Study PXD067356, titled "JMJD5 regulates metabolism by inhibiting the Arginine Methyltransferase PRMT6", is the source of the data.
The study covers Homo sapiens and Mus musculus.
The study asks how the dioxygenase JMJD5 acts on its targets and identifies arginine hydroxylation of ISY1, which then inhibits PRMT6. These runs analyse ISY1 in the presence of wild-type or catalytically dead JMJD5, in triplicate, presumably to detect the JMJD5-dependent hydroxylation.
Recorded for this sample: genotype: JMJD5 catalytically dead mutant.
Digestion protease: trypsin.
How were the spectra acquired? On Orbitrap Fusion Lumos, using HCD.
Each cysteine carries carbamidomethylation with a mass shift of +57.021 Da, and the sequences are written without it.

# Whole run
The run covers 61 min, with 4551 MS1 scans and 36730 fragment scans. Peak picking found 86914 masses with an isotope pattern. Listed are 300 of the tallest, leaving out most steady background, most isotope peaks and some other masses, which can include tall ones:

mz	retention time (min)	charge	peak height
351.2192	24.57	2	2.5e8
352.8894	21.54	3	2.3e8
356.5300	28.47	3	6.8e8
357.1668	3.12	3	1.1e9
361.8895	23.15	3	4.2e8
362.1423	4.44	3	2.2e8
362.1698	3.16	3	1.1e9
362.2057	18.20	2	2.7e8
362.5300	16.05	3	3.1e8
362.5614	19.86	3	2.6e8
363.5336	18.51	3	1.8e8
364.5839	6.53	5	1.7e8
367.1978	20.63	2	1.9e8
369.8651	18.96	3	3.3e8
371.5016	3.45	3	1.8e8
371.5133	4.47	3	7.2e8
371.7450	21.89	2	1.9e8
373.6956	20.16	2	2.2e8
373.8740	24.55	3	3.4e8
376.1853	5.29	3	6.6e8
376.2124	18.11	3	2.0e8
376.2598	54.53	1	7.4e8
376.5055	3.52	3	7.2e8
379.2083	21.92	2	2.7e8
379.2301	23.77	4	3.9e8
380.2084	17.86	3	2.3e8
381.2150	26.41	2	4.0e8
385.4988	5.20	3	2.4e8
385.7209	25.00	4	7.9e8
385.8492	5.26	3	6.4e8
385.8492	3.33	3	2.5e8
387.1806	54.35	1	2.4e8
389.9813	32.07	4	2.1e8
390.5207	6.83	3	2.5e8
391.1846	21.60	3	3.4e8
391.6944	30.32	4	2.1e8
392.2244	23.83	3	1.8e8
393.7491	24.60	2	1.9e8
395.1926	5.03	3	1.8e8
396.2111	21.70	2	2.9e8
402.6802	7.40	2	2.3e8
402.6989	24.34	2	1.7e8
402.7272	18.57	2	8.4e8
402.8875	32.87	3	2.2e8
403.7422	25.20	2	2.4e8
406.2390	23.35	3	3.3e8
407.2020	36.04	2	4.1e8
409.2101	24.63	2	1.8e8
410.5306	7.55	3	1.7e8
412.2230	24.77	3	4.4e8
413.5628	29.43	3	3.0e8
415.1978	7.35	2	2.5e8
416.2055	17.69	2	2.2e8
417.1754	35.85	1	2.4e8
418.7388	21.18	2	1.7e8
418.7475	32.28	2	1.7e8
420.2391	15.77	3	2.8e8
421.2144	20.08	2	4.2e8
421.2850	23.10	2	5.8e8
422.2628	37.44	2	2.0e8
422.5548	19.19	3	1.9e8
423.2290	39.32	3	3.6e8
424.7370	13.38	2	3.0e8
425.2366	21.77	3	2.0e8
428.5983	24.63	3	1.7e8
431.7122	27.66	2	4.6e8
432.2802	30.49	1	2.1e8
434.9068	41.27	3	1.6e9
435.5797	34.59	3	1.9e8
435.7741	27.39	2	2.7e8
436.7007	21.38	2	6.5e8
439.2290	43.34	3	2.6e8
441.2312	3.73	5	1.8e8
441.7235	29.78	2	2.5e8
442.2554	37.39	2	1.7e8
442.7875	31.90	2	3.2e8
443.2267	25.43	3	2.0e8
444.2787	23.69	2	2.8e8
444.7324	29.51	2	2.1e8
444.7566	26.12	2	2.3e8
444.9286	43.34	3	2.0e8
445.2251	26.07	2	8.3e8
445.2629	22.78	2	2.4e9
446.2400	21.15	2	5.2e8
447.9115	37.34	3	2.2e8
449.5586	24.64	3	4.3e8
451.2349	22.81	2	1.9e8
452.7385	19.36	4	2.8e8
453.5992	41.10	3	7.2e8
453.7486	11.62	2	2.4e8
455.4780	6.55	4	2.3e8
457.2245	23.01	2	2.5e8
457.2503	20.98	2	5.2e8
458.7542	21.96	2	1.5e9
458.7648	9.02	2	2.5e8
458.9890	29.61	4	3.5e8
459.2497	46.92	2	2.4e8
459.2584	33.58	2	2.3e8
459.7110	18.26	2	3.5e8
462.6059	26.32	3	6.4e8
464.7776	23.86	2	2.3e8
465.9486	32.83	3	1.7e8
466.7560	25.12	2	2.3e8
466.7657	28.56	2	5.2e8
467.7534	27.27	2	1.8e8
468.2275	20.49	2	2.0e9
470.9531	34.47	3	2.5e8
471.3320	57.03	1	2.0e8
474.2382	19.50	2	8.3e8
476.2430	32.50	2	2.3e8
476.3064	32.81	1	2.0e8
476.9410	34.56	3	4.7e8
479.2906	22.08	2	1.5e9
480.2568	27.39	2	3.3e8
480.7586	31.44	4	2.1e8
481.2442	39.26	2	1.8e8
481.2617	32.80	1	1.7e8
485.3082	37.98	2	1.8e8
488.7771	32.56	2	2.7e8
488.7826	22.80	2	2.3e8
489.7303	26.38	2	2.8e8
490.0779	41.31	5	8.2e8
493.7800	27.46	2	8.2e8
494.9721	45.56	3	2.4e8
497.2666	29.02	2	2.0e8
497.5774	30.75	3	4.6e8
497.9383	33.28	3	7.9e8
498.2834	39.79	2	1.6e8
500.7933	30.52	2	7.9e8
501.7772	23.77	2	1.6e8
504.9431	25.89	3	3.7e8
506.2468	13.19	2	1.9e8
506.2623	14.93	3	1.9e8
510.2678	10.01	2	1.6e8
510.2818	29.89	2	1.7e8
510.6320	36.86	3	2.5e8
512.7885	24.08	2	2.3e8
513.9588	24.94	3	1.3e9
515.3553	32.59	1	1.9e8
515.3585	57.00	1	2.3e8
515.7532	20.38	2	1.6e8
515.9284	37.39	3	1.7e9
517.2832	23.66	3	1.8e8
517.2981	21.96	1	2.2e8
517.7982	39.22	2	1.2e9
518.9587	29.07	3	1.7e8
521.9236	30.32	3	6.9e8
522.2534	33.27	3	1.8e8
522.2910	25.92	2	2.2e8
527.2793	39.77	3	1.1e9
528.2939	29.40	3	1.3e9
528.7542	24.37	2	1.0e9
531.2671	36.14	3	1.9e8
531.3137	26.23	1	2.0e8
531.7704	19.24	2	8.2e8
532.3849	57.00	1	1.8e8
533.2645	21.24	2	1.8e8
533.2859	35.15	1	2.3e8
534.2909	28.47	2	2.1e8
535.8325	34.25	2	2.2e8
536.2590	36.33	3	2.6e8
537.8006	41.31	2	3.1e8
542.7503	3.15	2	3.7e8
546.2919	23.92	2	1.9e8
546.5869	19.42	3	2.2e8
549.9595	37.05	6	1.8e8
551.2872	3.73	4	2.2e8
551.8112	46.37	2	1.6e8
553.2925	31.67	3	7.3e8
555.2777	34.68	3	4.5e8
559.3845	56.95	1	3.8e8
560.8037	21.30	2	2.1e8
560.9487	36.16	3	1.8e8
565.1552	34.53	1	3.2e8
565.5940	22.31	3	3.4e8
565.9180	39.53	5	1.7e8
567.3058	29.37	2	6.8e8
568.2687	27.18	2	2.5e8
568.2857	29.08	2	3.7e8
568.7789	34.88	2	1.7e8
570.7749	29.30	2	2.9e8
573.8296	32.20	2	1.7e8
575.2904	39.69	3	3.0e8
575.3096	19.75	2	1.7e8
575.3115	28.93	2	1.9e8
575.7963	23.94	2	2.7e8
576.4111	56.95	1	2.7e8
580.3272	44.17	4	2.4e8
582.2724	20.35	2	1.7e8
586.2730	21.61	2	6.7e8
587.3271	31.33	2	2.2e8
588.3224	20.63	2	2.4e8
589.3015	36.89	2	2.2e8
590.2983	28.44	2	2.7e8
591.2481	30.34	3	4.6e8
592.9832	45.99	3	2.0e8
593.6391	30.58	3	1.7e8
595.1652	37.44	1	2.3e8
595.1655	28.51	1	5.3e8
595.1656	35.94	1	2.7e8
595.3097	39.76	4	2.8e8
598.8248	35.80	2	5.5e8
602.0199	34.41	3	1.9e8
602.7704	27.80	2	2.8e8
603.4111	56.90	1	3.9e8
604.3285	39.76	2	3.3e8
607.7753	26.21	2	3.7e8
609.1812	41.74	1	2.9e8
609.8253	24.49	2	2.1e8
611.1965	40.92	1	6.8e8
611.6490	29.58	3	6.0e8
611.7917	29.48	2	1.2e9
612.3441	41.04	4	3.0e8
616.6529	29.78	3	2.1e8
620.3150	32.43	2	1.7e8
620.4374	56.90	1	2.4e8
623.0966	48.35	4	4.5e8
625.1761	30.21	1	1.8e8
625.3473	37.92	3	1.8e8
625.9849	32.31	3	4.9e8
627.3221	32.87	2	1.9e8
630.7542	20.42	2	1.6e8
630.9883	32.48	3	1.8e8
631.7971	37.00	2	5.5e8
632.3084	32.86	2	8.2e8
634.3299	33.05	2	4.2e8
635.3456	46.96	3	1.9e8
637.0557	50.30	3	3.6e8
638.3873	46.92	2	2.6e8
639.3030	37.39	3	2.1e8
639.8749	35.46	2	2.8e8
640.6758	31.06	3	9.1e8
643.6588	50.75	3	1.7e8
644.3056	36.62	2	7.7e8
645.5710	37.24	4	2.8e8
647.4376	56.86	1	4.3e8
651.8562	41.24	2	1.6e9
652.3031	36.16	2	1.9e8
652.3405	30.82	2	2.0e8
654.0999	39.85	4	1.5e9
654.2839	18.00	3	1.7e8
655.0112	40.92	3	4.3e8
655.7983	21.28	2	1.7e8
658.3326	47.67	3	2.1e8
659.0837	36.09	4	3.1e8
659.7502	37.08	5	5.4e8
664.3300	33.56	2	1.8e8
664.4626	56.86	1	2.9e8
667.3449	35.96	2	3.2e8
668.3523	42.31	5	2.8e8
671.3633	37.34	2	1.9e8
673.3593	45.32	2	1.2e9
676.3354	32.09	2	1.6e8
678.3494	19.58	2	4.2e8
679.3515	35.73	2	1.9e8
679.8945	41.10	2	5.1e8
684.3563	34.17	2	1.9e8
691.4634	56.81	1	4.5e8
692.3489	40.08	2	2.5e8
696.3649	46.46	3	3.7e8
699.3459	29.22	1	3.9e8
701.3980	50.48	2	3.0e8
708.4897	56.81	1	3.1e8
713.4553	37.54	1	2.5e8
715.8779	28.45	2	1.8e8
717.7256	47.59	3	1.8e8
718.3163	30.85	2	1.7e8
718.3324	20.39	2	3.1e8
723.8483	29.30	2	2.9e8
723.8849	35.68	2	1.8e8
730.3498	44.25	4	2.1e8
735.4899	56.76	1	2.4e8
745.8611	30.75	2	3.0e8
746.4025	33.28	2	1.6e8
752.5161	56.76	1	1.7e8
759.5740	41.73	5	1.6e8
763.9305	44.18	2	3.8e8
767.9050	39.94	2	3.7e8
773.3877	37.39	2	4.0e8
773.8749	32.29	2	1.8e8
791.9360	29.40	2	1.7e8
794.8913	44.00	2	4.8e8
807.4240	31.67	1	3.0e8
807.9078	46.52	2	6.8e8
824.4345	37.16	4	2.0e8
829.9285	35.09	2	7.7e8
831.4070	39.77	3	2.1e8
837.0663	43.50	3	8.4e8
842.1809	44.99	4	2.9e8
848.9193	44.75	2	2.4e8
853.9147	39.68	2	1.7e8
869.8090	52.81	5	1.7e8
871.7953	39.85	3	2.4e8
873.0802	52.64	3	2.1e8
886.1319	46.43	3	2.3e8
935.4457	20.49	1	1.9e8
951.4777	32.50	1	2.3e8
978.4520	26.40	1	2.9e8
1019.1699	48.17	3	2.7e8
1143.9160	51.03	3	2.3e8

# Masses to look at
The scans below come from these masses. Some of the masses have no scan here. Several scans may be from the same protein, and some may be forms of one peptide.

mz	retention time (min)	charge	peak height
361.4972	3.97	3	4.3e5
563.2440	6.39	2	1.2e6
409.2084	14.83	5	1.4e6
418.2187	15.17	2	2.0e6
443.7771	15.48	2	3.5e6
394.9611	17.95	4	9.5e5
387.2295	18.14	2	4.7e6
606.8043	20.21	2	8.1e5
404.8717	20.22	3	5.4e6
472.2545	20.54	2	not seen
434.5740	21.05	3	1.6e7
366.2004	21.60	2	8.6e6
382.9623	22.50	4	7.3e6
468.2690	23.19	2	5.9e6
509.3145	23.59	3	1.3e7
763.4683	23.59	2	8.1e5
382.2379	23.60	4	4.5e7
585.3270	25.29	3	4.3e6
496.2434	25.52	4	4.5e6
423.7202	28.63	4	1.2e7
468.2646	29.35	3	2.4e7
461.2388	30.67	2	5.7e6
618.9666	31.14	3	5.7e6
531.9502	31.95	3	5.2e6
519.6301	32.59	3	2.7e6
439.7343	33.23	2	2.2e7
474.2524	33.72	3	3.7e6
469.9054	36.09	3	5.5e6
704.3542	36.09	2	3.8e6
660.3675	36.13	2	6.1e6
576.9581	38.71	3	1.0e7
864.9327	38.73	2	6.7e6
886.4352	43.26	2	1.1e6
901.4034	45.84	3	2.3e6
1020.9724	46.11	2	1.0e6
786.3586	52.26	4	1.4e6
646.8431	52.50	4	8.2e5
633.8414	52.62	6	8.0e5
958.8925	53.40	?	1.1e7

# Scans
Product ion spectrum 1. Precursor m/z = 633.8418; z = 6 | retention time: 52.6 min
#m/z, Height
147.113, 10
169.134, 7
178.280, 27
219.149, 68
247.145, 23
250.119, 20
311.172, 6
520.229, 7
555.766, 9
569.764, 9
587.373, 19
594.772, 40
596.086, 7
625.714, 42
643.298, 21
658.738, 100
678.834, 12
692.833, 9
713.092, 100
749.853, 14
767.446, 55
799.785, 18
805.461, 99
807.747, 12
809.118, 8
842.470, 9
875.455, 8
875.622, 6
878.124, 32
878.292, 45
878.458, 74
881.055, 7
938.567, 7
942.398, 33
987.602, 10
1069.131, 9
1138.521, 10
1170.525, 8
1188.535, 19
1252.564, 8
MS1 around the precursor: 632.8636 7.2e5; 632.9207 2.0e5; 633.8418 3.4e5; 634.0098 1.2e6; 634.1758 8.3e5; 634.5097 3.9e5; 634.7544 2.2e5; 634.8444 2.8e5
Matches: {"FVDGLM[+15.9949]IHSGDPVNYYVDTAVRHVLLRQGVLGIK": "90%"}
Source protein: Small ribosomal subunit protein uS3 (RPS3, P23396)
What each peak is: 147.113 is y1+ | 219.149 is a2+ | 247.145 is b2+ | 311.172 is internal PVN | 587.373 is y16+++ | 594.772 is b11++ | 625.714 is y17+++ | 643.298 is b12++ | 658.738 is y18+++ | 692.833 is b13++ | 713.092 is y19+++ | 749.853 is b14++ | 767.446 is y20+++ | 805.461 is y21+++ | 987.602 is y18++ | 1069.131 is y19++ | 1170.525 is b11-H2O+ | 1188.535 is b11+

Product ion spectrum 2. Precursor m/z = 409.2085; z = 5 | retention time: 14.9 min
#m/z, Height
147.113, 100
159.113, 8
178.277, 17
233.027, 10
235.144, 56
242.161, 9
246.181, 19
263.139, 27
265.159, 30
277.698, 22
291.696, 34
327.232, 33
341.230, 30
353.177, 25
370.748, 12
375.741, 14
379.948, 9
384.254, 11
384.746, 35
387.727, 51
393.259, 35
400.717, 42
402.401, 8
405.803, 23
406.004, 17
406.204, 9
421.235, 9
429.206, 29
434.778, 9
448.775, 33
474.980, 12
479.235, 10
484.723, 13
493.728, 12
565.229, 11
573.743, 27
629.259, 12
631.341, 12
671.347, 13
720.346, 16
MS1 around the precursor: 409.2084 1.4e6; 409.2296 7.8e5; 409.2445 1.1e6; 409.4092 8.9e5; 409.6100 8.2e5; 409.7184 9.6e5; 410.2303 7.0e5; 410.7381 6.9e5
Matches: {"RLRGVVSQCEHCRQEK": "99%"}
Source protein: Zinc finger MYM-type protein 3 (ZMYM3, Q14202)
What each peak is: 147.113 is y1+ | 242.161 is b4++ | 291.696 is b5++ | 341.230 is b6++ | 375.741 is b7-H2O++ | 384.746 is b7++ | 405.803 is prec-NH3^5 | 406.004 is prec-NH3^5 13C | 406.204 is prec-NH3^5 13C2 | 429.206 is y6++ | 448.775 is b8++ | 484.723 is y7-H2O++ | 493.728 is y7++ | 565.229 is y8-NH3++ | 573.743 is y8++ | 629.259 is y9-NH3++ | 720.346 is y5+

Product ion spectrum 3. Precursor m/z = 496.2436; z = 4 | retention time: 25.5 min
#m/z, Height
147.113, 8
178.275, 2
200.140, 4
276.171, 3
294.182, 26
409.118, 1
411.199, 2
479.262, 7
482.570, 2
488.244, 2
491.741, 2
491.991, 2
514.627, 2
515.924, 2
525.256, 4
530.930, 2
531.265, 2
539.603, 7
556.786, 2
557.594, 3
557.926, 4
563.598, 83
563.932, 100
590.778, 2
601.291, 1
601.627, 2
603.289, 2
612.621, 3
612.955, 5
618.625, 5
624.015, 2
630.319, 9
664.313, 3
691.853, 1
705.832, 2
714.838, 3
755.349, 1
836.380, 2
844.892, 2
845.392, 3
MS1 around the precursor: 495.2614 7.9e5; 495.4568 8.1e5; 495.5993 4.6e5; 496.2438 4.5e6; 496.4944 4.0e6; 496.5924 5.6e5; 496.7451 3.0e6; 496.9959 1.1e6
Matches: {"YSRREEYRGFTQDFK": "90%"}
Source protein: U4/U6.U5 tri-snRNP-associated protein 1 (SART1, O43290)
What each peak is: 147.113 is y1+ | 276.171 is y2-H2O+ | 294.182 is y2+ | 411.199 is b6++ | 482.570 is b11+++ | 491.741 is prec-H2O++++ | 491.991 is prec-NH3++++ | 525.256 is b12+++ | 563.598 is b13+++ | 563.932 is b13+++ 13C | 590.778 is b9-NH3++ | 612.621 is b14+++ | 612.955 is b14+++ 13C | 664.313 is b10-NH3++ | 714.838 is b11-NH3++ | 836.380 is b13-NH3++ | 844.892 is b13++ | 845.392 is b13++ 13C

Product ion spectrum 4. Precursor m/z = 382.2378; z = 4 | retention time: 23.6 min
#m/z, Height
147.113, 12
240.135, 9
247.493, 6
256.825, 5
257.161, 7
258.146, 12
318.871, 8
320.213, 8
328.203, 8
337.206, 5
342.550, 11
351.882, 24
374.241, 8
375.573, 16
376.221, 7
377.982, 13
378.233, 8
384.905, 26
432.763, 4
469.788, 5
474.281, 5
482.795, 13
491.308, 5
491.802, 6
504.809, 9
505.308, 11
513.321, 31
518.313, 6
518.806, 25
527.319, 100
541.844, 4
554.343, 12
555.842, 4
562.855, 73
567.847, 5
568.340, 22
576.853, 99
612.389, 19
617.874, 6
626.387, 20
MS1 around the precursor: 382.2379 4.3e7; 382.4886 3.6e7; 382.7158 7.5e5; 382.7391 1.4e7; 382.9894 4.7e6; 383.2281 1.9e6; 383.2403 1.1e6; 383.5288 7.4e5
Matches: {"GRRIRELTAVVQK": "99%"}
Source protein: Small ribosomal subunit protein uS3 (RPS3, P23396)
What each peak is: 147.113 is y1+ | 256.825 is b6+++ | 257.161 is y2-H2O+ | 258.146 is y2-NH3+ | 320.213 is b5++ | 328.203 is b8+++ | 351.882 is b9+++ | 374.241 is y3+ | 376.221 is b6-NH3++ | 377.982 is prec-NH3++++ | 378.233 is prec-NH3++++ 13C | 384.905 is b10+++ | 432.763 is b7-NH3++ | 482.795 is b8-H2O++ | 491.802 is b8++ | 518.313 is b9-H2O++ | 518.806 is b9-NH3++ | 527.319 is b9++ | 567.847 is b10-H2O++ | 568.340 is b10-NH3++ | 576.853 is b10++ | 617.874 is b11-NH3++ | 626.387 is b11++

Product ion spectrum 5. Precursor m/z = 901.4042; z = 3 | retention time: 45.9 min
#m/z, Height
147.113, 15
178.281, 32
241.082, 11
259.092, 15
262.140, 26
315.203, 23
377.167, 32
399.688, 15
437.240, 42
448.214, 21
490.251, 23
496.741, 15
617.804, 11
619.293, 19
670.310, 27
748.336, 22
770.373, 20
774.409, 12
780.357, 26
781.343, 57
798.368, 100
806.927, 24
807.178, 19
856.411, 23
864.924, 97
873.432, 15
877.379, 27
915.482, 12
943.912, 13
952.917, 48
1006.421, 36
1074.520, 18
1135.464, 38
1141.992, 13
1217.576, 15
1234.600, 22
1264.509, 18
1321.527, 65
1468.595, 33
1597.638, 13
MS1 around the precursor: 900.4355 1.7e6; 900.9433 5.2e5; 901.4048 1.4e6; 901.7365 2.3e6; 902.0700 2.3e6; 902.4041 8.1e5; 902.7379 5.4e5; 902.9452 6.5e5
Matches: {"QAFHWQPPLEFGEEEEEEIDDK": "99%"}
Source protein: NK-tumor recognition protein (NKTR, P30414)
What each peak is: 147.113 is y1+ | 241.082 is internal EE-H2O | 259.092 is internal EE | 262.140 is y2+ | 377.167 is y3+ | 399.688 is b6++ | 437.240 is internal PPLE | 448.214 is b7++ | 490.251 is y4+ | 496.741 is b8++ | 617.804 is b10++ | 619.293 is y5+ | 670.310 is b5+ | 748.336 is y6+ | 770.373 is a6+ | 780.357 is b6-H2O+ | 781.343 is b6-NH3+ | 798.368 is b6+ | 877.379 is y7+ | 943.912 is y16-H2O++ | 952.917 is y16++ | 1006.421 is y8+ | 1135.464 is y9+ | 1217.576 is b10-NH3+ | 1234.600 is b10+ | 1264.509 is y10+ | 1321.527 is y11+ | 1468.595 is y12+ | 1597.638 is y13+

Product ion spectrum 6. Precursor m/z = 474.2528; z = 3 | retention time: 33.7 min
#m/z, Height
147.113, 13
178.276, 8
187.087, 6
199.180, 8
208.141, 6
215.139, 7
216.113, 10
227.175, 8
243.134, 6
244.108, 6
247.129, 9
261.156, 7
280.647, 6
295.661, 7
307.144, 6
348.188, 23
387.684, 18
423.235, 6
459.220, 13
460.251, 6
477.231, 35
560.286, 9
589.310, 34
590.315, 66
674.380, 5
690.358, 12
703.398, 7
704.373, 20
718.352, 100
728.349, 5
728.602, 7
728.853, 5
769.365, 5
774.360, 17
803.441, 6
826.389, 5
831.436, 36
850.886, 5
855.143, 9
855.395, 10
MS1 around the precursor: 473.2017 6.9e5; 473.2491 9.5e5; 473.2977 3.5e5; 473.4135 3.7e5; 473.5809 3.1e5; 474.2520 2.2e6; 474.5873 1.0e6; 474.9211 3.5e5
Matches: {"VRFADEILESNK": "99%"}
Source protein: E3 ubiquitin-protein ligase listerin (LTN1, O94822)
What each peak is: 147.113 is y1+ | 199.180 is internal IL-CO | 215.139 is internal EI-CO | 227.175 is internal IL | 243.134 is internal EI | 261.156 is y2+ | 295.661 is y5++ | 348.188 is y3+ | 459.220 is y4-H2O+ | 477.231 is y4+ | 589.310 is b5+ | 590.315 is y5+ | 690.358 is a6+ | 703.398 is y6+ | 718.352 is b6+ | 803.441 is a7+ | 831.436 is b7+

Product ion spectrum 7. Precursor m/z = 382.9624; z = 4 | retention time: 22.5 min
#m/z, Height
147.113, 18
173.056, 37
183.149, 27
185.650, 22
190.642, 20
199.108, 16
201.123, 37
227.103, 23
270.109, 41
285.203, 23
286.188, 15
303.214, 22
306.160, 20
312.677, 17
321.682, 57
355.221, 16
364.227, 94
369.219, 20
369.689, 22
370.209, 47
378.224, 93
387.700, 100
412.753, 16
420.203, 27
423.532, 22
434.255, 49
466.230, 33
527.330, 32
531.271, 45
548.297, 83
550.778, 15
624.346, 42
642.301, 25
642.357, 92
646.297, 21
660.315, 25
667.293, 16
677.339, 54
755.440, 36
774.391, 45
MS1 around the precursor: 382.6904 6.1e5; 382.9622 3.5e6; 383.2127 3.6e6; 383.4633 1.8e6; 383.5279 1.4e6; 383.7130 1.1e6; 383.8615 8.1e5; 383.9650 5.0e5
Matches: {"RKLEDLPENMRK": "99%"}
Source protein: Protein TASOR (TASOR, Q9UK61)
What each peak is: 147.113 is y1+ | 190.642 is b3-H2O++ | 199.108 is internal PE-CO | 227.103 is internal PE | 285.203 is b2+ | 286.188 is y2-NH3+ | 303.214 is y2+ | 312.677 is b5-H2O++ | 321.682 is b5++ | 369.219 is b6-H2O++ | 378.224 is b6++ | 387.700 is y6++ | 434.255 is y3+ | 527.330 is b4+ | 531.271 is y4-NH3+ | 548.297 is y4+ | 624.346 is b5-H2O+ | 642.357 is b5+ | 660.315 is y5-NH3+ | 677.339 is y5+ | 755.440 is b6+ | 774.391 is y6+

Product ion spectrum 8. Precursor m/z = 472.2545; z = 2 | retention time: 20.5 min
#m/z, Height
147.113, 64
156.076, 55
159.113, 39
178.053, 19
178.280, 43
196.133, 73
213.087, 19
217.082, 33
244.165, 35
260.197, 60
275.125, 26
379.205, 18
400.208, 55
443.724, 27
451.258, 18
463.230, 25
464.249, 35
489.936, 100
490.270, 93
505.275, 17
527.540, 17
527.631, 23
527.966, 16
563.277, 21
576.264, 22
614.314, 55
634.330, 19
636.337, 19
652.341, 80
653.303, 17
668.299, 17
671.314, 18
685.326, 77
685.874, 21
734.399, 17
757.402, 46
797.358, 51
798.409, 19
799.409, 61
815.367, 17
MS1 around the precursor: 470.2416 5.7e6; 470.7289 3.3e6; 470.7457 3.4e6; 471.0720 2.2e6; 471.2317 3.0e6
Matches: {"SVGVHSVMK": "90%"}
Source protein: DNA excision repair protein ERCC-6 (ERCC6, Q03468)
What each peak is: 147.113 is y1+ | 159.113 is a2+ | 379.205 is y7++ | 464.249 is y4+ | 757.402 is y7+

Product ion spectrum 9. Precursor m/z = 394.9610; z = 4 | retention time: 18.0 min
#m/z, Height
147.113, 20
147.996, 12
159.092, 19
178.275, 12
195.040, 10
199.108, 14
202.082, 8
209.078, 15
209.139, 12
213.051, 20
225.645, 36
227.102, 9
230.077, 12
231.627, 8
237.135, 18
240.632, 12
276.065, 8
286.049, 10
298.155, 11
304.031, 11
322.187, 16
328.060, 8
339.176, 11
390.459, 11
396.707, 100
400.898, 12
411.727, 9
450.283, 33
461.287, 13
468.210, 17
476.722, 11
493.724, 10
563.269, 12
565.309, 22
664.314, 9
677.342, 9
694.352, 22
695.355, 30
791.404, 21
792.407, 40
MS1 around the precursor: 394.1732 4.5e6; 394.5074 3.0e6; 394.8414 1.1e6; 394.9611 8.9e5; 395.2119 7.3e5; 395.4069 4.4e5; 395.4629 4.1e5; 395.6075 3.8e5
Matches: {"HVKDEQIEHWKK": "90%"}
Source protein: Lysine-specific histone demethylase 1A (KDM1A, O60341)
What each peak is: 147.113 is y1+ | 159.092 is immonium W | 209.139 is a2+ | 231.627 is b4-H2O++ | 237.135 is b2+ | 240.632 is b4++ | 390.459 is prec-H2O++++ | 411.727 is y6-H2O++ | 461.287 is y3+
Further peaks fit a co-eluting peptide: NDCPEDFRK/3 at m/z 394.17, with 230.077 is b2+ | 450.283 is y3+ | 565.309 is y4+ | 694.352 is y5+ | 791.404 is y6+

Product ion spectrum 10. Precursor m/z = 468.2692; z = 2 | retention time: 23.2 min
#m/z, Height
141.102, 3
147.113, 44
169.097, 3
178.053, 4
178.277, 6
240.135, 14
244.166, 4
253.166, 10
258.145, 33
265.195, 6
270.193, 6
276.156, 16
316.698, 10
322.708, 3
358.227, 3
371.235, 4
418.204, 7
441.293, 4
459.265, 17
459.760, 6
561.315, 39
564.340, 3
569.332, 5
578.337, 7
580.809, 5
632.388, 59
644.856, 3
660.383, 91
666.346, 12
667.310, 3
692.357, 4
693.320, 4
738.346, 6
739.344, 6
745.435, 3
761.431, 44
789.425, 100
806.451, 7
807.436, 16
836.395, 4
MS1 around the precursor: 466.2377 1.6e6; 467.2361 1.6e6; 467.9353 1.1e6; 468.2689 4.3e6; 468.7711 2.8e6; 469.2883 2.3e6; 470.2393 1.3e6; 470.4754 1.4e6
Matches: {"LRFSGVEK": "99%"}
Source protein: Zinc finger MYM-type protein 3 (ZMYM3, Q14202)
What each peak is: 147.113 is y1+ | 253.166 is b2-NH3+ | 258.145 is y2-H2O+ | 270.193 is b2+ | 276.156 is y2+ | 459.265 is prec-H2O++ | 459.760 is prec-NH3++ | 561.315 is b5+ | 632.388 is a6+ | 660.383 is b6+ | 666.346 is y6+ | 761.431 is a7+ | 789.425 is b7+

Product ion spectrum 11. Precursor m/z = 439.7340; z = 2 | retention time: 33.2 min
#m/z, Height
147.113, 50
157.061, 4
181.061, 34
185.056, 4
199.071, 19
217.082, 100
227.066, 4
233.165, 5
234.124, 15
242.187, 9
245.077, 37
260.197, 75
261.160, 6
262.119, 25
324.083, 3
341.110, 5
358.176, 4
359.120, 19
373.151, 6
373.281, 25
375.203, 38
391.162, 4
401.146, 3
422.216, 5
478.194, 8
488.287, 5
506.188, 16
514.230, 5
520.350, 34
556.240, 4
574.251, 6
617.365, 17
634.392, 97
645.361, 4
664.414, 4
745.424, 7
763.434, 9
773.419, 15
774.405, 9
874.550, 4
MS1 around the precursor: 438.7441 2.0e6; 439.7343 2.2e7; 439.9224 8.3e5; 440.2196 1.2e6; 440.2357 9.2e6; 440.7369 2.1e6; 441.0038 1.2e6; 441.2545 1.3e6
Matches: {"DENFILK": "99%"}
Source protein: NK-tumor recognition protein (NKTR, P30414) (or a close relative)
What each peak is: 147.113 is y1+ | 217.082 is a2+ | 227.066 is b2-H2O+ | 233.165 is internal FI-CO | 234.124 is internal NF-CO | 242.187 is y2-H2O+ | 245.077 is b2+ | 260.197 is y2+ | 261.160 is internal FI | 262.119 is internal NF | 341.110 is b3-H2O+ | 359.120 is b3+ | 373.151 is internal ENF-H2O | 373.281 is y3+ | 375.203 is internal NFI | 391.162 is internal ENF | 478.194 is a4+ | 488.287 is internal NFIL | 506.188 is b4+ | 520.350 is y4+ | 617.365 is y5-NH3+ | 634.392 is y5+ | 745.424 is y6-H2O+ | 763.434 is y6+

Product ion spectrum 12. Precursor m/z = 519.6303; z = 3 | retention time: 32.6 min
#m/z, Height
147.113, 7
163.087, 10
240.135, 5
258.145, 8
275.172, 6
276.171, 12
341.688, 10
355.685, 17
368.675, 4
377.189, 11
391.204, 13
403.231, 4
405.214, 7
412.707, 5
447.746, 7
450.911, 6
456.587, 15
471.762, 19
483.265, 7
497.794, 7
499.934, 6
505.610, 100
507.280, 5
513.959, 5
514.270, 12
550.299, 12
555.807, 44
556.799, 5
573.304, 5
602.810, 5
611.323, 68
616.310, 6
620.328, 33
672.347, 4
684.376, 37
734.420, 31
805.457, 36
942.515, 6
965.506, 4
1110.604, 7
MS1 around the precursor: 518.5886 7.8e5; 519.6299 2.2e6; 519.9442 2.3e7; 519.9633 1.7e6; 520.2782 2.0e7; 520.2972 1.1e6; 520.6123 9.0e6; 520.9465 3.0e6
Matches: no confident match

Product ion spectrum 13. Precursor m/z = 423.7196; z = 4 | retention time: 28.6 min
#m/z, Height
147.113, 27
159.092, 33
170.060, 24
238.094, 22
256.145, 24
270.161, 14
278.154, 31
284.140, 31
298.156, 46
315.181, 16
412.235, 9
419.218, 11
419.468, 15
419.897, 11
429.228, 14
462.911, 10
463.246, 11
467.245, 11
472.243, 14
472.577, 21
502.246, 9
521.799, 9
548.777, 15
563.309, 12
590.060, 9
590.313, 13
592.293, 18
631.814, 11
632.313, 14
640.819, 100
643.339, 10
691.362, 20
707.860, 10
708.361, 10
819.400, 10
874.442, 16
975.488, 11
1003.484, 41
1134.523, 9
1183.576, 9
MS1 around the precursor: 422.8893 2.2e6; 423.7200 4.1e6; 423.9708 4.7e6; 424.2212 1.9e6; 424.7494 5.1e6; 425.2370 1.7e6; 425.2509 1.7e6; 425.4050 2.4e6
Matches: {"PWKPSYERIQEMK": "99%"}
Source protein: NK-tumor recognition protein (NKTR, P30414)
What each peak is: 147.113 is y1+ | 159.092 is immonium W | 256.145 is a2+ | 278.154 is y2+ | 284.140 is b2+ | 315.181 is internal WK | 412.235 is b3+ | 419.218 is prec-H2O++++ | 419.468 is prec-NH3++++ | 429.228 is b10+++ | 467.245 is y7++ | 472.243 is b11+++ | 472.577 is b11+++ 13C | 548.777 is y8++ | 592.293 is y9++ | 631.814 is y10-H2O++ | 632.313 is y10-NH3++ | 640.819 is y10++ | 643.339 is b10++ | 707.860 is b11++ | 708.361 is b11++ 13C | 1183.576 is y9+

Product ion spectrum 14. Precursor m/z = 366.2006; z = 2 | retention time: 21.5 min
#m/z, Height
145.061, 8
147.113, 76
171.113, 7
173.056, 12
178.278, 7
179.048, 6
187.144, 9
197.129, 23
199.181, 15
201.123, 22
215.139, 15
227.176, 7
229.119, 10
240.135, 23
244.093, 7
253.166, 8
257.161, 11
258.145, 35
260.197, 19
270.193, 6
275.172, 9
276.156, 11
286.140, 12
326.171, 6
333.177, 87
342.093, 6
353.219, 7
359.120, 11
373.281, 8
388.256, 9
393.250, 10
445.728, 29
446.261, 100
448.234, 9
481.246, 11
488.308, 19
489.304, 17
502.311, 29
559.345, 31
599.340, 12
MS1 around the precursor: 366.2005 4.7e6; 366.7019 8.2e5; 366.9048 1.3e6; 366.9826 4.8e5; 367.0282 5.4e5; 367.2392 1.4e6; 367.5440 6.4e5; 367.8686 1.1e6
Matches: {"GDILGEK": "95%"}
Source protein: E3 ubiquitin-protein ligase listerin (LTN1, O94822)
What each peak is: 145.061 is a2+ | 147.113 is y1+ | 171.113 is internal LG | 173.056 is b2+ | 199.181 is internal IL-CO | 201.123 is internal DI-CO | 227.176 is internal IL | 229.119 is internal DI | 258.145 is a3+ | 276.156 is y2+ | 286.140 is b3+ | 333.177 is y3+ | 446.261 is y4+ | 559.345 is y5+

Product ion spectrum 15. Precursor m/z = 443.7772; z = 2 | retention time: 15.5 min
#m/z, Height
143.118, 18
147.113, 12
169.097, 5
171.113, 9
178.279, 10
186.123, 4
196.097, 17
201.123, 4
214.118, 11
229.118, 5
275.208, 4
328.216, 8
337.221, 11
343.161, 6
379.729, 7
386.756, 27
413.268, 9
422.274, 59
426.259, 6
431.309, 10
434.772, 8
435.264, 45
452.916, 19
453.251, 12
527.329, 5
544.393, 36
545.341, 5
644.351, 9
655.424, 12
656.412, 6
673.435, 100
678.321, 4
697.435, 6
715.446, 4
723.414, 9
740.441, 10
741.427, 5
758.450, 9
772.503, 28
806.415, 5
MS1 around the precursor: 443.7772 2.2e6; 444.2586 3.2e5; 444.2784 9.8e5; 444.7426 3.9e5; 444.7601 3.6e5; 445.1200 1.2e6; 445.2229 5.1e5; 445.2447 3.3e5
Matches: {"NVELRKK": "95%"}
Source protein: U4/U6.U5 tri-snRNP-associated protein 1 (SART1, O43290)
What each peak is: 147.113 is y1+ | 186.123 is a2+ | 201.123 is internal VE-CO | 214.118 is b2+ | 229.118 is internal VE | 275.208 is y2+ | 328.216 is y5-H2O++ | 337.221 is y5++ | 343.161 is b3+ | 386.756 is y6++ | 431.309 is y3+ | 434.772 is prec-H2O++ | 435.264 is prec-NH3++ | 527.329 is internal ELRK | 544.393 is y4+ | 655.424 is y5-H2O+ | 656.412 is y5-NH3+ | 673.435 is y5+ | 723.414 is b6-NH3+ | 740.441 is b6+ | 772.503 is y6+

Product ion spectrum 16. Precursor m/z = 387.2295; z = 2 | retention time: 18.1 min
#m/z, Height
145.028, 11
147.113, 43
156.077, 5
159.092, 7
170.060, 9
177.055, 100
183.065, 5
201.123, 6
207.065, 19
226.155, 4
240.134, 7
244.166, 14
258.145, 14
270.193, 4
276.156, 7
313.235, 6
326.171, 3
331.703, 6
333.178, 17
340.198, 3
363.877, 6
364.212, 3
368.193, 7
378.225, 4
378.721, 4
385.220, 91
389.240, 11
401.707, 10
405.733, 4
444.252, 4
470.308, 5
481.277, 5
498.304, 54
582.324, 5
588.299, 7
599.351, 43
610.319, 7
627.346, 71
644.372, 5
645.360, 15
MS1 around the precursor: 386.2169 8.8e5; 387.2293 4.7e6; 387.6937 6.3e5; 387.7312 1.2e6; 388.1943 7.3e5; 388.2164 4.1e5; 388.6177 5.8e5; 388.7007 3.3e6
Matches: no peptide assigned

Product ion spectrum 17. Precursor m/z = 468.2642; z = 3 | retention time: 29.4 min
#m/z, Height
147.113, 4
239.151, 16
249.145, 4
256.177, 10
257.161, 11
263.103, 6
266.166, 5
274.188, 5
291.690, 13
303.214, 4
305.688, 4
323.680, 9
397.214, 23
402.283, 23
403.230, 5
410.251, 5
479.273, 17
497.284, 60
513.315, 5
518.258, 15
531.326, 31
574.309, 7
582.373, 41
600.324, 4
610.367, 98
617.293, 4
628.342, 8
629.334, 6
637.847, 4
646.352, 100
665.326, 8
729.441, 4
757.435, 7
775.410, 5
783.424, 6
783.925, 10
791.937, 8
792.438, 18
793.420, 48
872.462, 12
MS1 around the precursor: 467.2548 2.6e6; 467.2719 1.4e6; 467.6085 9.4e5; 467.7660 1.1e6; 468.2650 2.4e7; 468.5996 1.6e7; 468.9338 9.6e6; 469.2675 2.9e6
Matches: {"VRPGSLFDEVRK": "99%"}
Source protein: NK-tumor recognition protein (NKTR, P30414)
What each peak is: 147.113 is y1+ | 239.151 is b2-NH3+ | 249.145 is b5++ | 256.177 is b2+ | 257.161 is y4-H2O++ | 263.103 is internal FD | 266.166 is y4++ | 303.214 is y2+ | 305.688 is b6++ | 323.680 is y5++ | 397.214 is y6++ | 402.283 is y3+ | 410.251 is b4+ | 479.273 is b5-H2O+ | 497.284 is b5+ | 513.315 is y4-H2O+ | 531.326 is y4+ | 574.309 is y10++ | 582.373 is a6+ | 610.367 is b6+ | 617.293 is internal PGSLFD | 628.342 is y5-H2O+ | 646.352 is y5+ | 729.441 is a7+ | 757.435 is b7+ | 775.410 is y6-H2O+ | 793.420 is y6+ | 872.462 is b8+

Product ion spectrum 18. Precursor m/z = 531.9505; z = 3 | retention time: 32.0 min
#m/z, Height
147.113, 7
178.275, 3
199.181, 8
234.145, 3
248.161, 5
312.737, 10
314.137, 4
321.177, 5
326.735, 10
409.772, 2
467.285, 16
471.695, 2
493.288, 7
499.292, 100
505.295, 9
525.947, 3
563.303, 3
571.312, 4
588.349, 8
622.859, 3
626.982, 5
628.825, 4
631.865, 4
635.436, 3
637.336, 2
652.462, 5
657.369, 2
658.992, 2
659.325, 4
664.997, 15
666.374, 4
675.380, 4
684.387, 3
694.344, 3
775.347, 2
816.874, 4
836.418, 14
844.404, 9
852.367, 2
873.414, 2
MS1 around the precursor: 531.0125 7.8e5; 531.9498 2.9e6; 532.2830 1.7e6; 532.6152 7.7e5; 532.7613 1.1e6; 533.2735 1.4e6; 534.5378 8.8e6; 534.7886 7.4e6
Matches: {"RRILIPS[+79.9663]DIESSK": "98%"}
Source protein: NK-tumor recognition protein (NKTR, P30414)
What each peak is: 147.113 is y1+ | 234.145 is y2+ | 321.177 is y3+ | 326.735 is b5++ | 409.772 is b7-H3PO4++ | 467.285 is b8-H3PO4++ | 471.695 is y8++ | 499.292 is prec-H3PO4+++ | 525.947 is prec-H2O+++ | 563.303 is y5+ | 588.349 is b10-H3PO4++ | 628.825 is b10-NH3++ | 631.865 is b11-H3PO4++ | 635.436 is b5-NH3+ | 637.336 is b10++ | 652.462 is b5+ | 675.380 is b12-H3PO4++ | 844.404 is y8-H3PO4+

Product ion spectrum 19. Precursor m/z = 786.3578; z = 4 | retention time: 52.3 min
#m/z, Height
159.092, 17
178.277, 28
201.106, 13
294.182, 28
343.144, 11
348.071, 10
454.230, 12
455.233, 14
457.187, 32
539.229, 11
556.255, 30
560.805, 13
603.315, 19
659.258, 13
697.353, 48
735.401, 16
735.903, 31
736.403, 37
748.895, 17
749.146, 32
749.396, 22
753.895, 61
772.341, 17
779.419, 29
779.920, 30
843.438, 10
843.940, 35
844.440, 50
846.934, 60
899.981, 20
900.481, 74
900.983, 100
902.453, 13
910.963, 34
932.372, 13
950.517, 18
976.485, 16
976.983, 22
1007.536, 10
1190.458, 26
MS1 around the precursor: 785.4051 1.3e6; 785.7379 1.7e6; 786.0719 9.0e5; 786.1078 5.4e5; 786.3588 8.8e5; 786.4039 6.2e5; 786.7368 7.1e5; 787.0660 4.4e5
Matches: {"GHWDYLCEEMQWLSADFAQERRWK selected as M+1": "90%"}
Source protein: Helicase SRCAP (SRCAP, Q6ZRS2)
What each peak is: 159.092 is immonium W | 560.805 is y8++ | 659.258 is b5+ | 697.353 is y11++ | 753.895 is y12++ | 772.341 is b6+ | 846.934 is y13++ | 902.453 is y14-NH3++ | 910.963 is y14++ | 932.372 is b7+ | 976.485 is y15++ | 976.983 is y15++ 13C | 1190.458 is b9+

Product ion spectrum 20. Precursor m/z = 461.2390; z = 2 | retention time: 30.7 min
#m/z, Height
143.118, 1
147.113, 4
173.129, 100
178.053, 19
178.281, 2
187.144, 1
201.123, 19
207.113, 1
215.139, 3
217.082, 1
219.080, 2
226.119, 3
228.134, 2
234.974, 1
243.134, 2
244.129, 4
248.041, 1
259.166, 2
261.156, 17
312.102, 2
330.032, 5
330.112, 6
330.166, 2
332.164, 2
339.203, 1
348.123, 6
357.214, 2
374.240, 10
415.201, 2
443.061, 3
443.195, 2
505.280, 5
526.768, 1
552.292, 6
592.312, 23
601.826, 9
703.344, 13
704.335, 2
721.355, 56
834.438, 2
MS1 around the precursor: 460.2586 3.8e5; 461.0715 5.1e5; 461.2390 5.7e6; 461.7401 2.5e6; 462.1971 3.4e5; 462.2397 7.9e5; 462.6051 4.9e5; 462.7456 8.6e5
Matches: {"SLESMLNK": "99%"}
Source protein: Protein TASOR (TASOR, Q9UK61)
What each peak is: 147.113 is y1+ | 173.129 is a2+ | 201.123 is b2+ | 215.139 is internal LE-CO | 217.082 is internal ES | 219.080 is internal SM | 228.134 is internal LN | 243.134 is internal LE | 244.129 is y2-NH3+ | 261.156 is y2+ | 330.112 is internal ESM-H2O | 330.166 is b3+ | 332.164 is internal SML | 348.123 is internal ESM | 357.214 is y3-NH3+ | 374.240 is y3+ | 505.280 is y4+ | 592.312 is y5+ | 703.344 is y6-H2O+ | 704.335 is y6-NH3+ | 721.355 is y6+ | 834.438 is y7+

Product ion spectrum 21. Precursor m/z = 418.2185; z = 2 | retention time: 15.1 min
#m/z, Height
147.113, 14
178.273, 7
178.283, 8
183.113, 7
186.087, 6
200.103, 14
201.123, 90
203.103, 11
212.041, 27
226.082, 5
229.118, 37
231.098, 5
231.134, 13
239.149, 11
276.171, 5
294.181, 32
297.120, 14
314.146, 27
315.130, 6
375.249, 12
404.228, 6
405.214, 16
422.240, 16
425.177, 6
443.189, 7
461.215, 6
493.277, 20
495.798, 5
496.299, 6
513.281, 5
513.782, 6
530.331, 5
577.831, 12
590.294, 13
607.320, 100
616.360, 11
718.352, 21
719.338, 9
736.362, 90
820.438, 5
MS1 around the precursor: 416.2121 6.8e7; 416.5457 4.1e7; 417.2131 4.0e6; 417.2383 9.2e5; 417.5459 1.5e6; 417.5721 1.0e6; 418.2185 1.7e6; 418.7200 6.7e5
Matches: {"VENAQFK": "99%"}
Source protein: Protein TASOR (TASOR, Q9UK61)
What each peak is: 147.113 is y1+ | 186.087 is internal NA | 200.103 is internal AQ | 201.123 is a2+ | 229.118 is b2+ | 276.171 is y2-H2O+ | 294.181 is y2+ | 297.120 is internal ENA-H2O | 314.146 is internal NAQ | 315.130 is internal ENA | 404.228 is y3-H2O+ | 405.214 is y3-NH3+ | 422.240 is y3+ | 443.189 is internal ENAQ | 461.215 is internal NAQF | 493.277 is y4+ | 590.294 is y5-NH3+ | 607.320 is y5+ | 718.352 is y6-H2O+ | 719.338 is y6-NH3+ | 736.362 is y6+

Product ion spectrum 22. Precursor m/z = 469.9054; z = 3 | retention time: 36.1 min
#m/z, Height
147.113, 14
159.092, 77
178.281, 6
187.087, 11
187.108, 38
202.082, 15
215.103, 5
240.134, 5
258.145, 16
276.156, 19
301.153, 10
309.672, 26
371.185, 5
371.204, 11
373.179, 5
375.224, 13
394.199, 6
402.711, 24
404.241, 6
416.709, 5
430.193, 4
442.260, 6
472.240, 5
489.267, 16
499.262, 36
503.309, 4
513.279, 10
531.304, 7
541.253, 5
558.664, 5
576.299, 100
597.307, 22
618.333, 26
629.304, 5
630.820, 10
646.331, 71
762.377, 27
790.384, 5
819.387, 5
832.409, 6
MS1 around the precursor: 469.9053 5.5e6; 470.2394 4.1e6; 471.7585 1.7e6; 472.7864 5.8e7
Matches: {"DVRQFWSNVEK": "99%"}
Source protein: Helicase SRCAP (SRCAP, Q6ZRS2)
What each peak is: 147.113 is y1+ | 159.092 is immonium W | 187.108 is a2+ | 202.082 is internal SN | 215.103 is b2+ | 258.145 is y2-H2O+ | 276.156 is y2+ | 301.153 is internal SNV | 371.204 is b3+ | 373.179 is y6-NH3++ | 375.224 is y3+ | 416.709 is b6++ | 430.193 is internal SNVE | 472.240 is y4-NH3+ | 489.267 is y4+ | 499.262 is b4+ | 531.304 is internal VRQF | 576.299 is y5+ | 597.307 is y9++ | 618.333 is a5+ | 629.304 is b5-NH3+ | 646.331 is b5+ | 762.377 is y6+ | 832.409 is b6+

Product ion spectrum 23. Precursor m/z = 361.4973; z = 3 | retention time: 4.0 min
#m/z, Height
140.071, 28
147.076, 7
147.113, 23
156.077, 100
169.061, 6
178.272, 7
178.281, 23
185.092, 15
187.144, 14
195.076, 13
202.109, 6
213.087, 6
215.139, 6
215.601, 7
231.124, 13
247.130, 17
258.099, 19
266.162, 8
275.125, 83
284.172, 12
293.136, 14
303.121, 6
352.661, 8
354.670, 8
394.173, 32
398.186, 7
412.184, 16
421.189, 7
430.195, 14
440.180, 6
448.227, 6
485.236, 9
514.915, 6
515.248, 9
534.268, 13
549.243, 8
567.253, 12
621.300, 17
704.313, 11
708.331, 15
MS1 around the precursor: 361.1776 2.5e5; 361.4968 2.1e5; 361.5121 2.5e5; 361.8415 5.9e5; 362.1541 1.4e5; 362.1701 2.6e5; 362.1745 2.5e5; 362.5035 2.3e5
Matches: {"ETGSSSSYHK": "99%"}
Source protein: NK-tumor recognition protein (NKTR, P30414)
What each peak is: 147.113 is y1+ | 213.087 is b2-H2O+ | 266.162 is y2-H2O+ | 284.172 is y2+ | 354.670 is y6++ | 398.186 is y7++ | 534.268 is y4+ | 621.300 is y5+ | 708.331 is y6+

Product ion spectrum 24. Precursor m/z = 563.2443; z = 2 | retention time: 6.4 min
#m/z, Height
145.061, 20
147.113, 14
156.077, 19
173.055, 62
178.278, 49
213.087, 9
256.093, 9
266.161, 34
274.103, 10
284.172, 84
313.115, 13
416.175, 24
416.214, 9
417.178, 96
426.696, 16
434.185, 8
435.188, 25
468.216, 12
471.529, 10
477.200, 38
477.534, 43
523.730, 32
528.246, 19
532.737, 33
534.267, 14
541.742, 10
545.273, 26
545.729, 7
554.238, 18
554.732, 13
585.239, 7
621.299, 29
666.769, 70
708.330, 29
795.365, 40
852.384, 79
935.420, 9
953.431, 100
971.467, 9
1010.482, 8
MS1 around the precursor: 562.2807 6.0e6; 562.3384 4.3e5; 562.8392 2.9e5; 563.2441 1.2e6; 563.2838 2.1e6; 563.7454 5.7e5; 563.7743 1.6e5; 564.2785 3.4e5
Against scan 23, the neutral mass is about 43.00 Da heavier. Shared peaks include that scan's y1+, y2+, y4+, y5+ and y6+.
Matches: {"[+43.0058]-ETGSSSSYHK": "90%"}
Source protein: NK-tumor recognition protein (NKTR, P30414)
What each peak is: 145.061 is a1+ | 147.113 is y1+ | 173.055 is b1+ | 256.093 is b2-H2O+ | 266.161 is y2-H2O+ | 274.103 is b2+ | 284.172 is y2+ | 313.115 is b3-H2O+ | 426.696 is y8++ | 468.216 is y9-H2O++ | 534.267 is y4+ | 554.238 is prec-H2O++ | 554.732 is prec-NH3++ | 621.299 is y5+ | 708.330 is y6+ | 795.365 is y7+ | 852.384 is y8+ | 935.420 is y9-H2O+ | 953.431 is y9+

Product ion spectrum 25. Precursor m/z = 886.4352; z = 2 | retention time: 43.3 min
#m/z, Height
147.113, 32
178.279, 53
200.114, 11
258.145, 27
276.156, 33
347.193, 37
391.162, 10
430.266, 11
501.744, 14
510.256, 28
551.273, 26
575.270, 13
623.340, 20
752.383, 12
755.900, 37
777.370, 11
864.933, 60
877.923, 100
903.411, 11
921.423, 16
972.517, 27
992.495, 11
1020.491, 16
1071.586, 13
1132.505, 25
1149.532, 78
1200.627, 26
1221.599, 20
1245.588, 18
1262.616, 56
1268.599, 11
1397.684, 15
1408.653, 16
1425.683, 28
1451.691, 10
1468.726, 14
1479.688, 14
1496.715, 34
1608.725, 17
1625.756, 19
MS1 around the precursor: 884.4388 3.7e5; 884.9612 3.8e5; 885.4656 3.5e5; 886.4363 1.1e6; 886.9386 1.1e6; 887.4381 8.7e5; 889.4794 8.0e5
Matches: {"[+43.0058]-RFGFPEGSVELYAEK": "40%"}
Source protein: Small ribosomal subunit protein uS3 (RPS3, P23396), if the peptide is right
What each peak is: 147.113 is y1+ | 200.114 is b1+ | 258.145 is y2-H2O+ | 276.156 is y2+ | 347.193 is y3+ | 501.744 is b9-H2O++ | 510.256 is y4+ | 551.273 is b4+ | 575.270 is b10++ | 623.340 is y5+ | 752.383 is y6+ | 777.370 is b6+ | 877.923 is prec-NH3++ | 903.411 is b8-H2O+ | 921.423 is b8+ | 992.495 is a9+ | 1020.491 is b9+ | 1132.505 is b10-NH3+ | 1149.532 is b10+ | 1221.599 is y11+ | 1245.588 is b11-NH3+ | 1262.616 is b11+ | 1397.684 is a12+ | 1408.653 is b12-NH3+ | 1425.683 is b12+ | 1468.726 is a13+ | 1479.688 is b13-NH3+ | 1496.715 is b13+ | 1608.725 is b14-NH3+ | 1625.756 is b14+

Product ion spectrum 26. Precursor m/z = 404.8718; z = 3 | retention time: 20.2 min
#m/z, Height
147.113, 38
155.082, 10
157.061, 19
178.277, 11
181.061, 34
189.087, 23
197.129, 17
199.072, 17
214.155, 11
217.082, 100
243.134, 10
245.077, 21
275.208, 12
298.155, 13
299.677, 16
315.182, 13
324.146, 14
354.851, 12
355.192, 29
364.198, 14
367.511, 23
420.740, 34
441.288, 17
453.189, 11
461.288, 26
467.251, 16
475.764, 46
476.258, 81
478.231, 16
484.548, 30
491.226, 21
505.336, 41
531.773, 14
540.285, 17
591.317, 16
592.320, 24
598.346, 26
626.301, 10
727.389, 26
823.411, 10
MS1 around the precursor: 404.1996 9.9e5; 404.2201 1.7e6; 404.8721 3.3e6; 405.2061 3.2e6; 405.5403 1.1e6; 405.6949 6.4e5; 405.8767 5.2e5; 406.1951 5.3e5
Matches: {"DEQIEHWKK": "99%"}
Source protein: Lysine-specific histone demethylase 1A (KDM1A, O60341)
What each peak is: 147.113 is y1+ | 217.082 is a2+ | 243.134 is internal IE | 245.077 is b2+ | 275.208 is y2+ | 299.677 is y4++ | 315.182 is internal WK | 324.146 is internal HW | 355.192 is y5-H2O++ | 364.198 is y5++ | 420.740 is y6++ | 453.189 is internal EHW | 461.288 is y3+ | 475.764 is y7-H2O++ | 476.258 is y7-NH3++ | 540.285 is y8-H2O++ | 598.346 is y4+ | 727.389 is y5+

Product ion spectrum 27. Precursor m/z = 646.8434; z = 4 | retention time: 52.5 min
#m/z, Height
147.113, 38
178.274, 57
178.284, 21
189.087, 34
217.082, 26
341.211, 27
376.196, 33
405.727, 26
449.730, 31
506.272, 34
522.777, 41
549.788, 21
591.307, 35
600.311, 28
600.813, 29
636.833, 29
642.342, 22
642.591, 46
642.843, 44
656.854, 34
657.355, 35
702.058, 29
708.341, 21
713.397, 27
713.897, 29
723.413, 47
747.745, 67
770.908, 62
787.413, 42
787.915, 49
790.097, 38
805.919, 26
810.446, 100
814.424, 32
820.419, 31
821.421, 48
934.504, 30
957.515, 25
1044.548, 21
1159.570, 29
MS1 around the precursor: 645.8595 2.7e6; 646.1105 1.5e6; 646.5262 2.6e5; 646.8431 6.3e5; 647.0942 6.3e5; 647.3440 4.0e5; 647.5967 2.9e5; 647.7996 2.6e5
Matches: {"SEQHLRFLSTLLDSFSSSRVFK": "99%"}
Source protein: E3 ubiquitin-protein ligase listerin (LTN1, O94822)
What each peak is: 147.113 is y1+ | 189.087 is a2+ | 217.082 is b2+ | 376.196 is b6++ | 405.727 is y7++ | 449.730 is b7++ | 506.272 is b8++ | 522.777 is y9++ | 549.788 is b9++ | 591.307 is b10-H2O++ | 600.311 is b10++ | 600.813 is b10++ 13C | 636.833 is y11++ | 642.342 is prec-H2O++++ | 642.591 is prec-NH3++++ | 642.843 is prec-NH3++++ 13C | 656.854 is b11++ | 657.355 is b11++ 13C | 713.397 is b12++ | 713.897 is b12++ 13C | 723.413 is y6+ | 770.908 is b13++ | 787.413 is y14++ | 787.915 is y14++ 13C | 790.097 is y20+++ | 810.446 is y7+ | 814.424 is b14++ | 957.515 is y8+ | 1044.548 is y9+ | 1159.570 is y10+

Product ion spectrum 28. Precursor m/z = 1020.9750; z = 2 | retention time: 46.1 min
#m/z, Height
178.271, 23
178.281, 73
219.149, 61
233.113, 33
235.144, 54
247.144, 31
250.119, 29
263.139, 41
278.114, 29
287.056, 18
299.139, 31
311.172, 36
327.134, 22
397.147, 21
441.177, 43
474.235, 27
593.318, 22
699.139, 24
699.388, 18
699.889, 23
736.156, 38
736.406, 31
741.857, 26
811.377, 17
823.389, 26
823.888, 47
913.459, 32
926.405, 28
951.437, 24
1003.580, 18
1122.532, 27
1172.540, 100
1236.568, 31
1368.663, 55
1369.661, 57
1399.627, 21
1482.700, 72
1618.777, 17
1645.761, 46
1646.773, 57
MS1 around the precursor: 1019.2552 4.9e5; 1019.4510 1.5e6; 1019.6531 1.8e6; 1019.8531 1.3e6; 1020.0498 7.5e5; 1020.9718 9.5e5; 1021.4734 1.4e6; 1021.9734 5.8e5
Matches: {"FVDGLMIHSGDPVNYYVD": "85%"}
Source protein: Small ribosomal subunit protein uS3 (RPS3, P23396)
What each peak is: 219.149 is a2+ | 233.113 is y2+ | 247.144 is b2+ | 311.172 is internal PVN | 397.147 is internal HSGD | 441.177 is internal NYY | 474.235 is internal PVNY | 741.857 is b14++ | 823.389 is b15++ | 823.888 is b15++ 13C | 913.459 is b8+ | 1172.540 is b11+ | 1368.663 is b13+ | 1369.661 is b13+ 13C | 1482.700 is b14+ | 1645.761 is b15+ | 1646.773 is b15+ 13C

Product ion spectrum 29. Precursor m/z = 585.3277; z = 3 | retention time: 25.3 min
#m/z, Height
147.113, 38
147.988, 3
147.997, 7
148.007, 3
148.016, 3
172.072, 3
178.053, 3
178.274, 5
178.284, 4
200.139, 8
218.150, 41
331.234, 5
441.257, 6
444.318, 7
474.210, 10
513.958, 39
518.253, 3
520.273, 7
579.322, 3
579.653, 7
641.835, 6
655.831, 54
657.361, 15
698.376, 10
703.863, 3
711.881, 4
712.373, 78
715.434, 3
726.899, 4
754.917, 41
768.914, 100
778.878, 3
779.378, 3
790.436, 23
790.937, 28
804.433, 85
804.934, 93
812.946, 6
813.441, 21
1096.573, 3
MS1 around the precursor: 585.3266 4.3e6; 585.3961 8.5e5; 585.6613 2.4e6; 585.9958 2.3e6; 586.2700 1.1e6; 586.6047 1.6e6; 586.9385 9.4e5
Matches: {"GNLRPSNSGRAAELLAK": "90%"}
Source protein: E3 ubiquitin-protein ligase listerin (LTN1, O94822)
What each peak is: 147.113 is y1+ | 172.072 is b2+ | 200.139 is y2-H2O+ | 218.150 is y2+ | 331.234 is y3+ | 441.257 is b4+ | 444.318 is y4+ | 520.273 is b10++ | 579.322 is prec-H2O+++ | 579.653 is prec-NH3+++ | 655.831 is b13++ | 657.361 is y13++ | 703.863 is b14-NH3++ | 712.373 is b14++ | 715.434 is y7+ | 726.899 is y14-NH3++ | 768.914 is b15++ | 804.433 is b16++ | 804.934 is b16++ 13C

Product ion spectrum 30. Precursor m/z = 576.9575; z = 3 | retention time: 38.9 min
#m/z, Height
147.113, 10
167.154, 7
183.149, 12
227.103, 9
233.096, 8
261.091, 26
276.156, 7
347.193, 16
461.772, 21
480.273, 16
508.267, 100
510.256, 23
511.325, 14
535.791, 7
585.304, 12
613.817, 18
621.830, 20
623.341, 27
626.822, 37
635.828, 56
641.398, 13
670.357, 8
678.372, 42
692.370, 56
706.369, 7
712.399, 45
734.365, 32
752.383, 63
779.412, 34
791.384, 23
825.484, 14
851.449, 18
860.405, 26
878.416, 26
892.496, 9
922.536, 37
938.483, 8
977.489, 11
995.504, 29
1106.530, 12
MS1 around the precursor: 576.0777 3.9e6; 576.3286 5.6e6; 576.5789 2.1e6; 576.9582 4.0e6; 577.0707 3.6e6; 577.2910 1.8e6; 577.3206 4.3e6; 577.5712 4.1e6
Matches: {"RFGFPEGSVELYAEK": "99%"}
Source protein: Small ribosomal subunit protein uS3 (RPS3, P23396)
What each peak is: 147.113 is y1+ | 227.103 is internal PE | 276.156 is y2+ | 347.193 is y3+ | 480.273 is a4+ | 508.267 is b4+ | 510.256 is y4+ | 623.341 is y5+ | 706.369 is a6+ | 734.365 is b6+ | 752.383 is y6+ | 791.384 is b7+ | 851.449 is y7+ | 860.405 is b8-H2O+ | 878.416 is b8+ | 938.483 is y8+ | 977.489 is b9+ | 995.504 is y9+ | 1106.530 is b10+

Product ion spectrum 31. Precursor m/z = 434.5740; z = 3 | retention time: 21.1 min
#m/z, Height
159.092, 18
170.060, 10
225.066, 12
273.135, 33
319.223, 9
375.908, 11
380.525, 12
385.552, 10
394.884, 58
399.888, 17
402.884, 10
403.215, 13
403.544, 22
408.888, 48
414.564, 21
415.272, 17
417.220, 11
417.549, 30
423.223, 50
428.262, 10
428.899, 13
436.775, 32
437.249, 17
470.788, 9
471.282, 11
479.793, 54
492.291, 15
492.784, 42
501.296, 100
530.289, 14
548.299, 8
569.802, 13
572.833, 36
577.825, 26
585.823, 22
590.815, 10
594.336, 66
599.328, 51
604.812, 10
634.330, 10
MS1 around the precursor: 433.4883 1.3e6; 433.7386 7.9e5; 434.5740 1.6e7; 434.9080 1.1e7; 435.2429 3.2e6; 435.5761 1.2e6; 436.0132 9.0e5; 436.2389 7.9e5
Matches: no reliable match

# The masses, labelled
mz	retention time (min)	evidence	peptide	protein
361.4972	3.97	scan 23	ETGSSSSYHK	NKTR
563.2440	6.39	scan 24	[+43.0058]-ETGSSSSYHK	NKTR
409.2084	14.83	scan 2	RLRGVVSQCEHCRQEK	ZMYM3
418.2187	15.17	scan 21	VENAQFK	TASOR
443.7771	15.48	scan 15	NVELRKK	SART1
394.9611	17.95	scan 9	HVKDEQIEHWKK	KDM1A
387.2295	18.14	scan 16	no label	-
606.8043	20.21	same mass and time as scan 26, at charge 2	DEQIEHWKK	KDM1A
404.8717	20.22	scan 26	DEQIEHWKK	KDM1A
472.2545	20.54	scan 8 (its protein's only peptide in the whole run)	SVGVHSVMK	ERCC6 (rests on one peptide)
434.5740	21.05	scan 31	no label	-
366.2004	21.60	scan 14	GDILGEK	LTN1
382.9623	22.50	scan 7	RKLEDLPENMRK	TASOR
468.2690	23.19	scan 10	LRFSGVEK	ZMYM3
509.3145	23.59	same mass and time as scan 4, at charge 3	GRRIRELTAVVQK	RPS3
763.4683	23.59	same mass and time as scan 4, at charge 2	GRRIRELTAVVQK	RPS3
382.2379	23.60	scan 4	GRRIRELTAVVQK	RPS3
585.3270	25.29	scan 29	GNLRPSNSGRAAELLAK	LTN1
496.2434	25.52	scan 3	YSRREEYRGFTQDFK	SART1
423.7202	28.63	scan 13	PWKPSYERIQEMK	NKTR
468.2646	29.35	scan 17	VRPGSLFDEVRK	NKTR
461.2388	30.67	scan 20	SLESMLNK	TASOR
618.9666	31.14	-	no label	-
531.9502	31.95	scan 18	RRILIPS[+79.9663]DIESSK	NKTR
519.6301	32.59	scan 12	no label	-
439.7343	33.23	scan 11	DENFILK	NKTR (or a close relative)
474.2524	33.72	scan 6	VRFADEILESNK	LTN1
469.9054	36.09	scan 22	DVRQFWSNVEK	SRCAP
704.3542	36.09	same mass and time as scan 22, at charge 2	DVRQFWSNVEK	SRCAP
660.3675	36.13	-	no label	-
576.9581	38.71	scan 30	RFGFPEGSVELYAEK	RPS3
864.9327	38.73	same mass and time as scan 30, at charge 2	RFGFPEGSVELYAEK	RPS3
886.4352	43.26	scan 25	[+43.0058]-RFGFPEGSVELYAEK (only a guess)	RPS3, if the peptide is right
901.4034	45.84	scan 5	QAFHWQPPLEFGEEEEEEIDDK	NKTR
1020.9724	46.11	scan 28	FVDGLMIHSGDPVNYYVD	RPS3
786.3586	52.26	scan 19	GHWDYLCEEMQWLSADFAQERRWK selected as M+1	SRCAP
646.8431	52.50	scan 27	SEQHLRFLSTLLDSFSSSRVFK	LTN1
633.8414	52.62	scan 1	FVDGLM[+15.9949]IHSGDPVNYYVDTAVRHVLLRQGVLGIK	RPS3
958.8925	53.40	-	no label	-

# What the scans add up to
- Scans 1, 4, 28 and 30: 4 peptides of Small ribosomal subunit protein uS3 (RPS3, P23396). These scans cover residues 63-90 and 152-185 of its 243 residues. Scan 25 may belong here too.
- Scans 2 and 10: 2 peptides of Zinc finger MYM-type protein 3 (ZMYM3, Q14202). These scans cover residues 625-640 and 646-653 of its 1370 residues.
- Scans 3 and 15: 2 peptides of U4/U6.U5 tri-snRNP-associated protein 1 (SART1, O43290). These scans cover residues 303-309 and 685-699 of its 800 residues.
- Scans 5, 11, 13, 17, 18, 23 and 24: 6 peptides of NK-tumor recognition protein (NKTR, P30414). These scans cover residues 96-102, 457-469, 625-637, 657-666, 1012-1033 and 1272-1283 of its 1462 residues. 1 of the peptides could also come from a close relative.
- Scans 6, 14, 27 and 29: 4 peptides of E3 ubiquitin-protein ligase listerin (LTN1, O94822). These scans cover residues 11-27, 539-550, 610-631 and 738-744 of its 1766 residues.
- Scans 7, 20 and 21: 3 peptides of Protein TASOR (TASOR, Q9UK61). These scans cover residues 259-266, 712-723 and 833-839 of its 1670 residues.
- Scans 9 and 26: 2 peptides of Lysine-specific histone demethylase 1A (KDM1A, O60341). These scans cover residues 422-433 of its 852 residues.
- Scans 19 and 22: 2 peptides of Helicase SRCAP (SRCAP, Q6ZRS2). These scans cover residues 135-158 and 201-211 of its 3230 residues.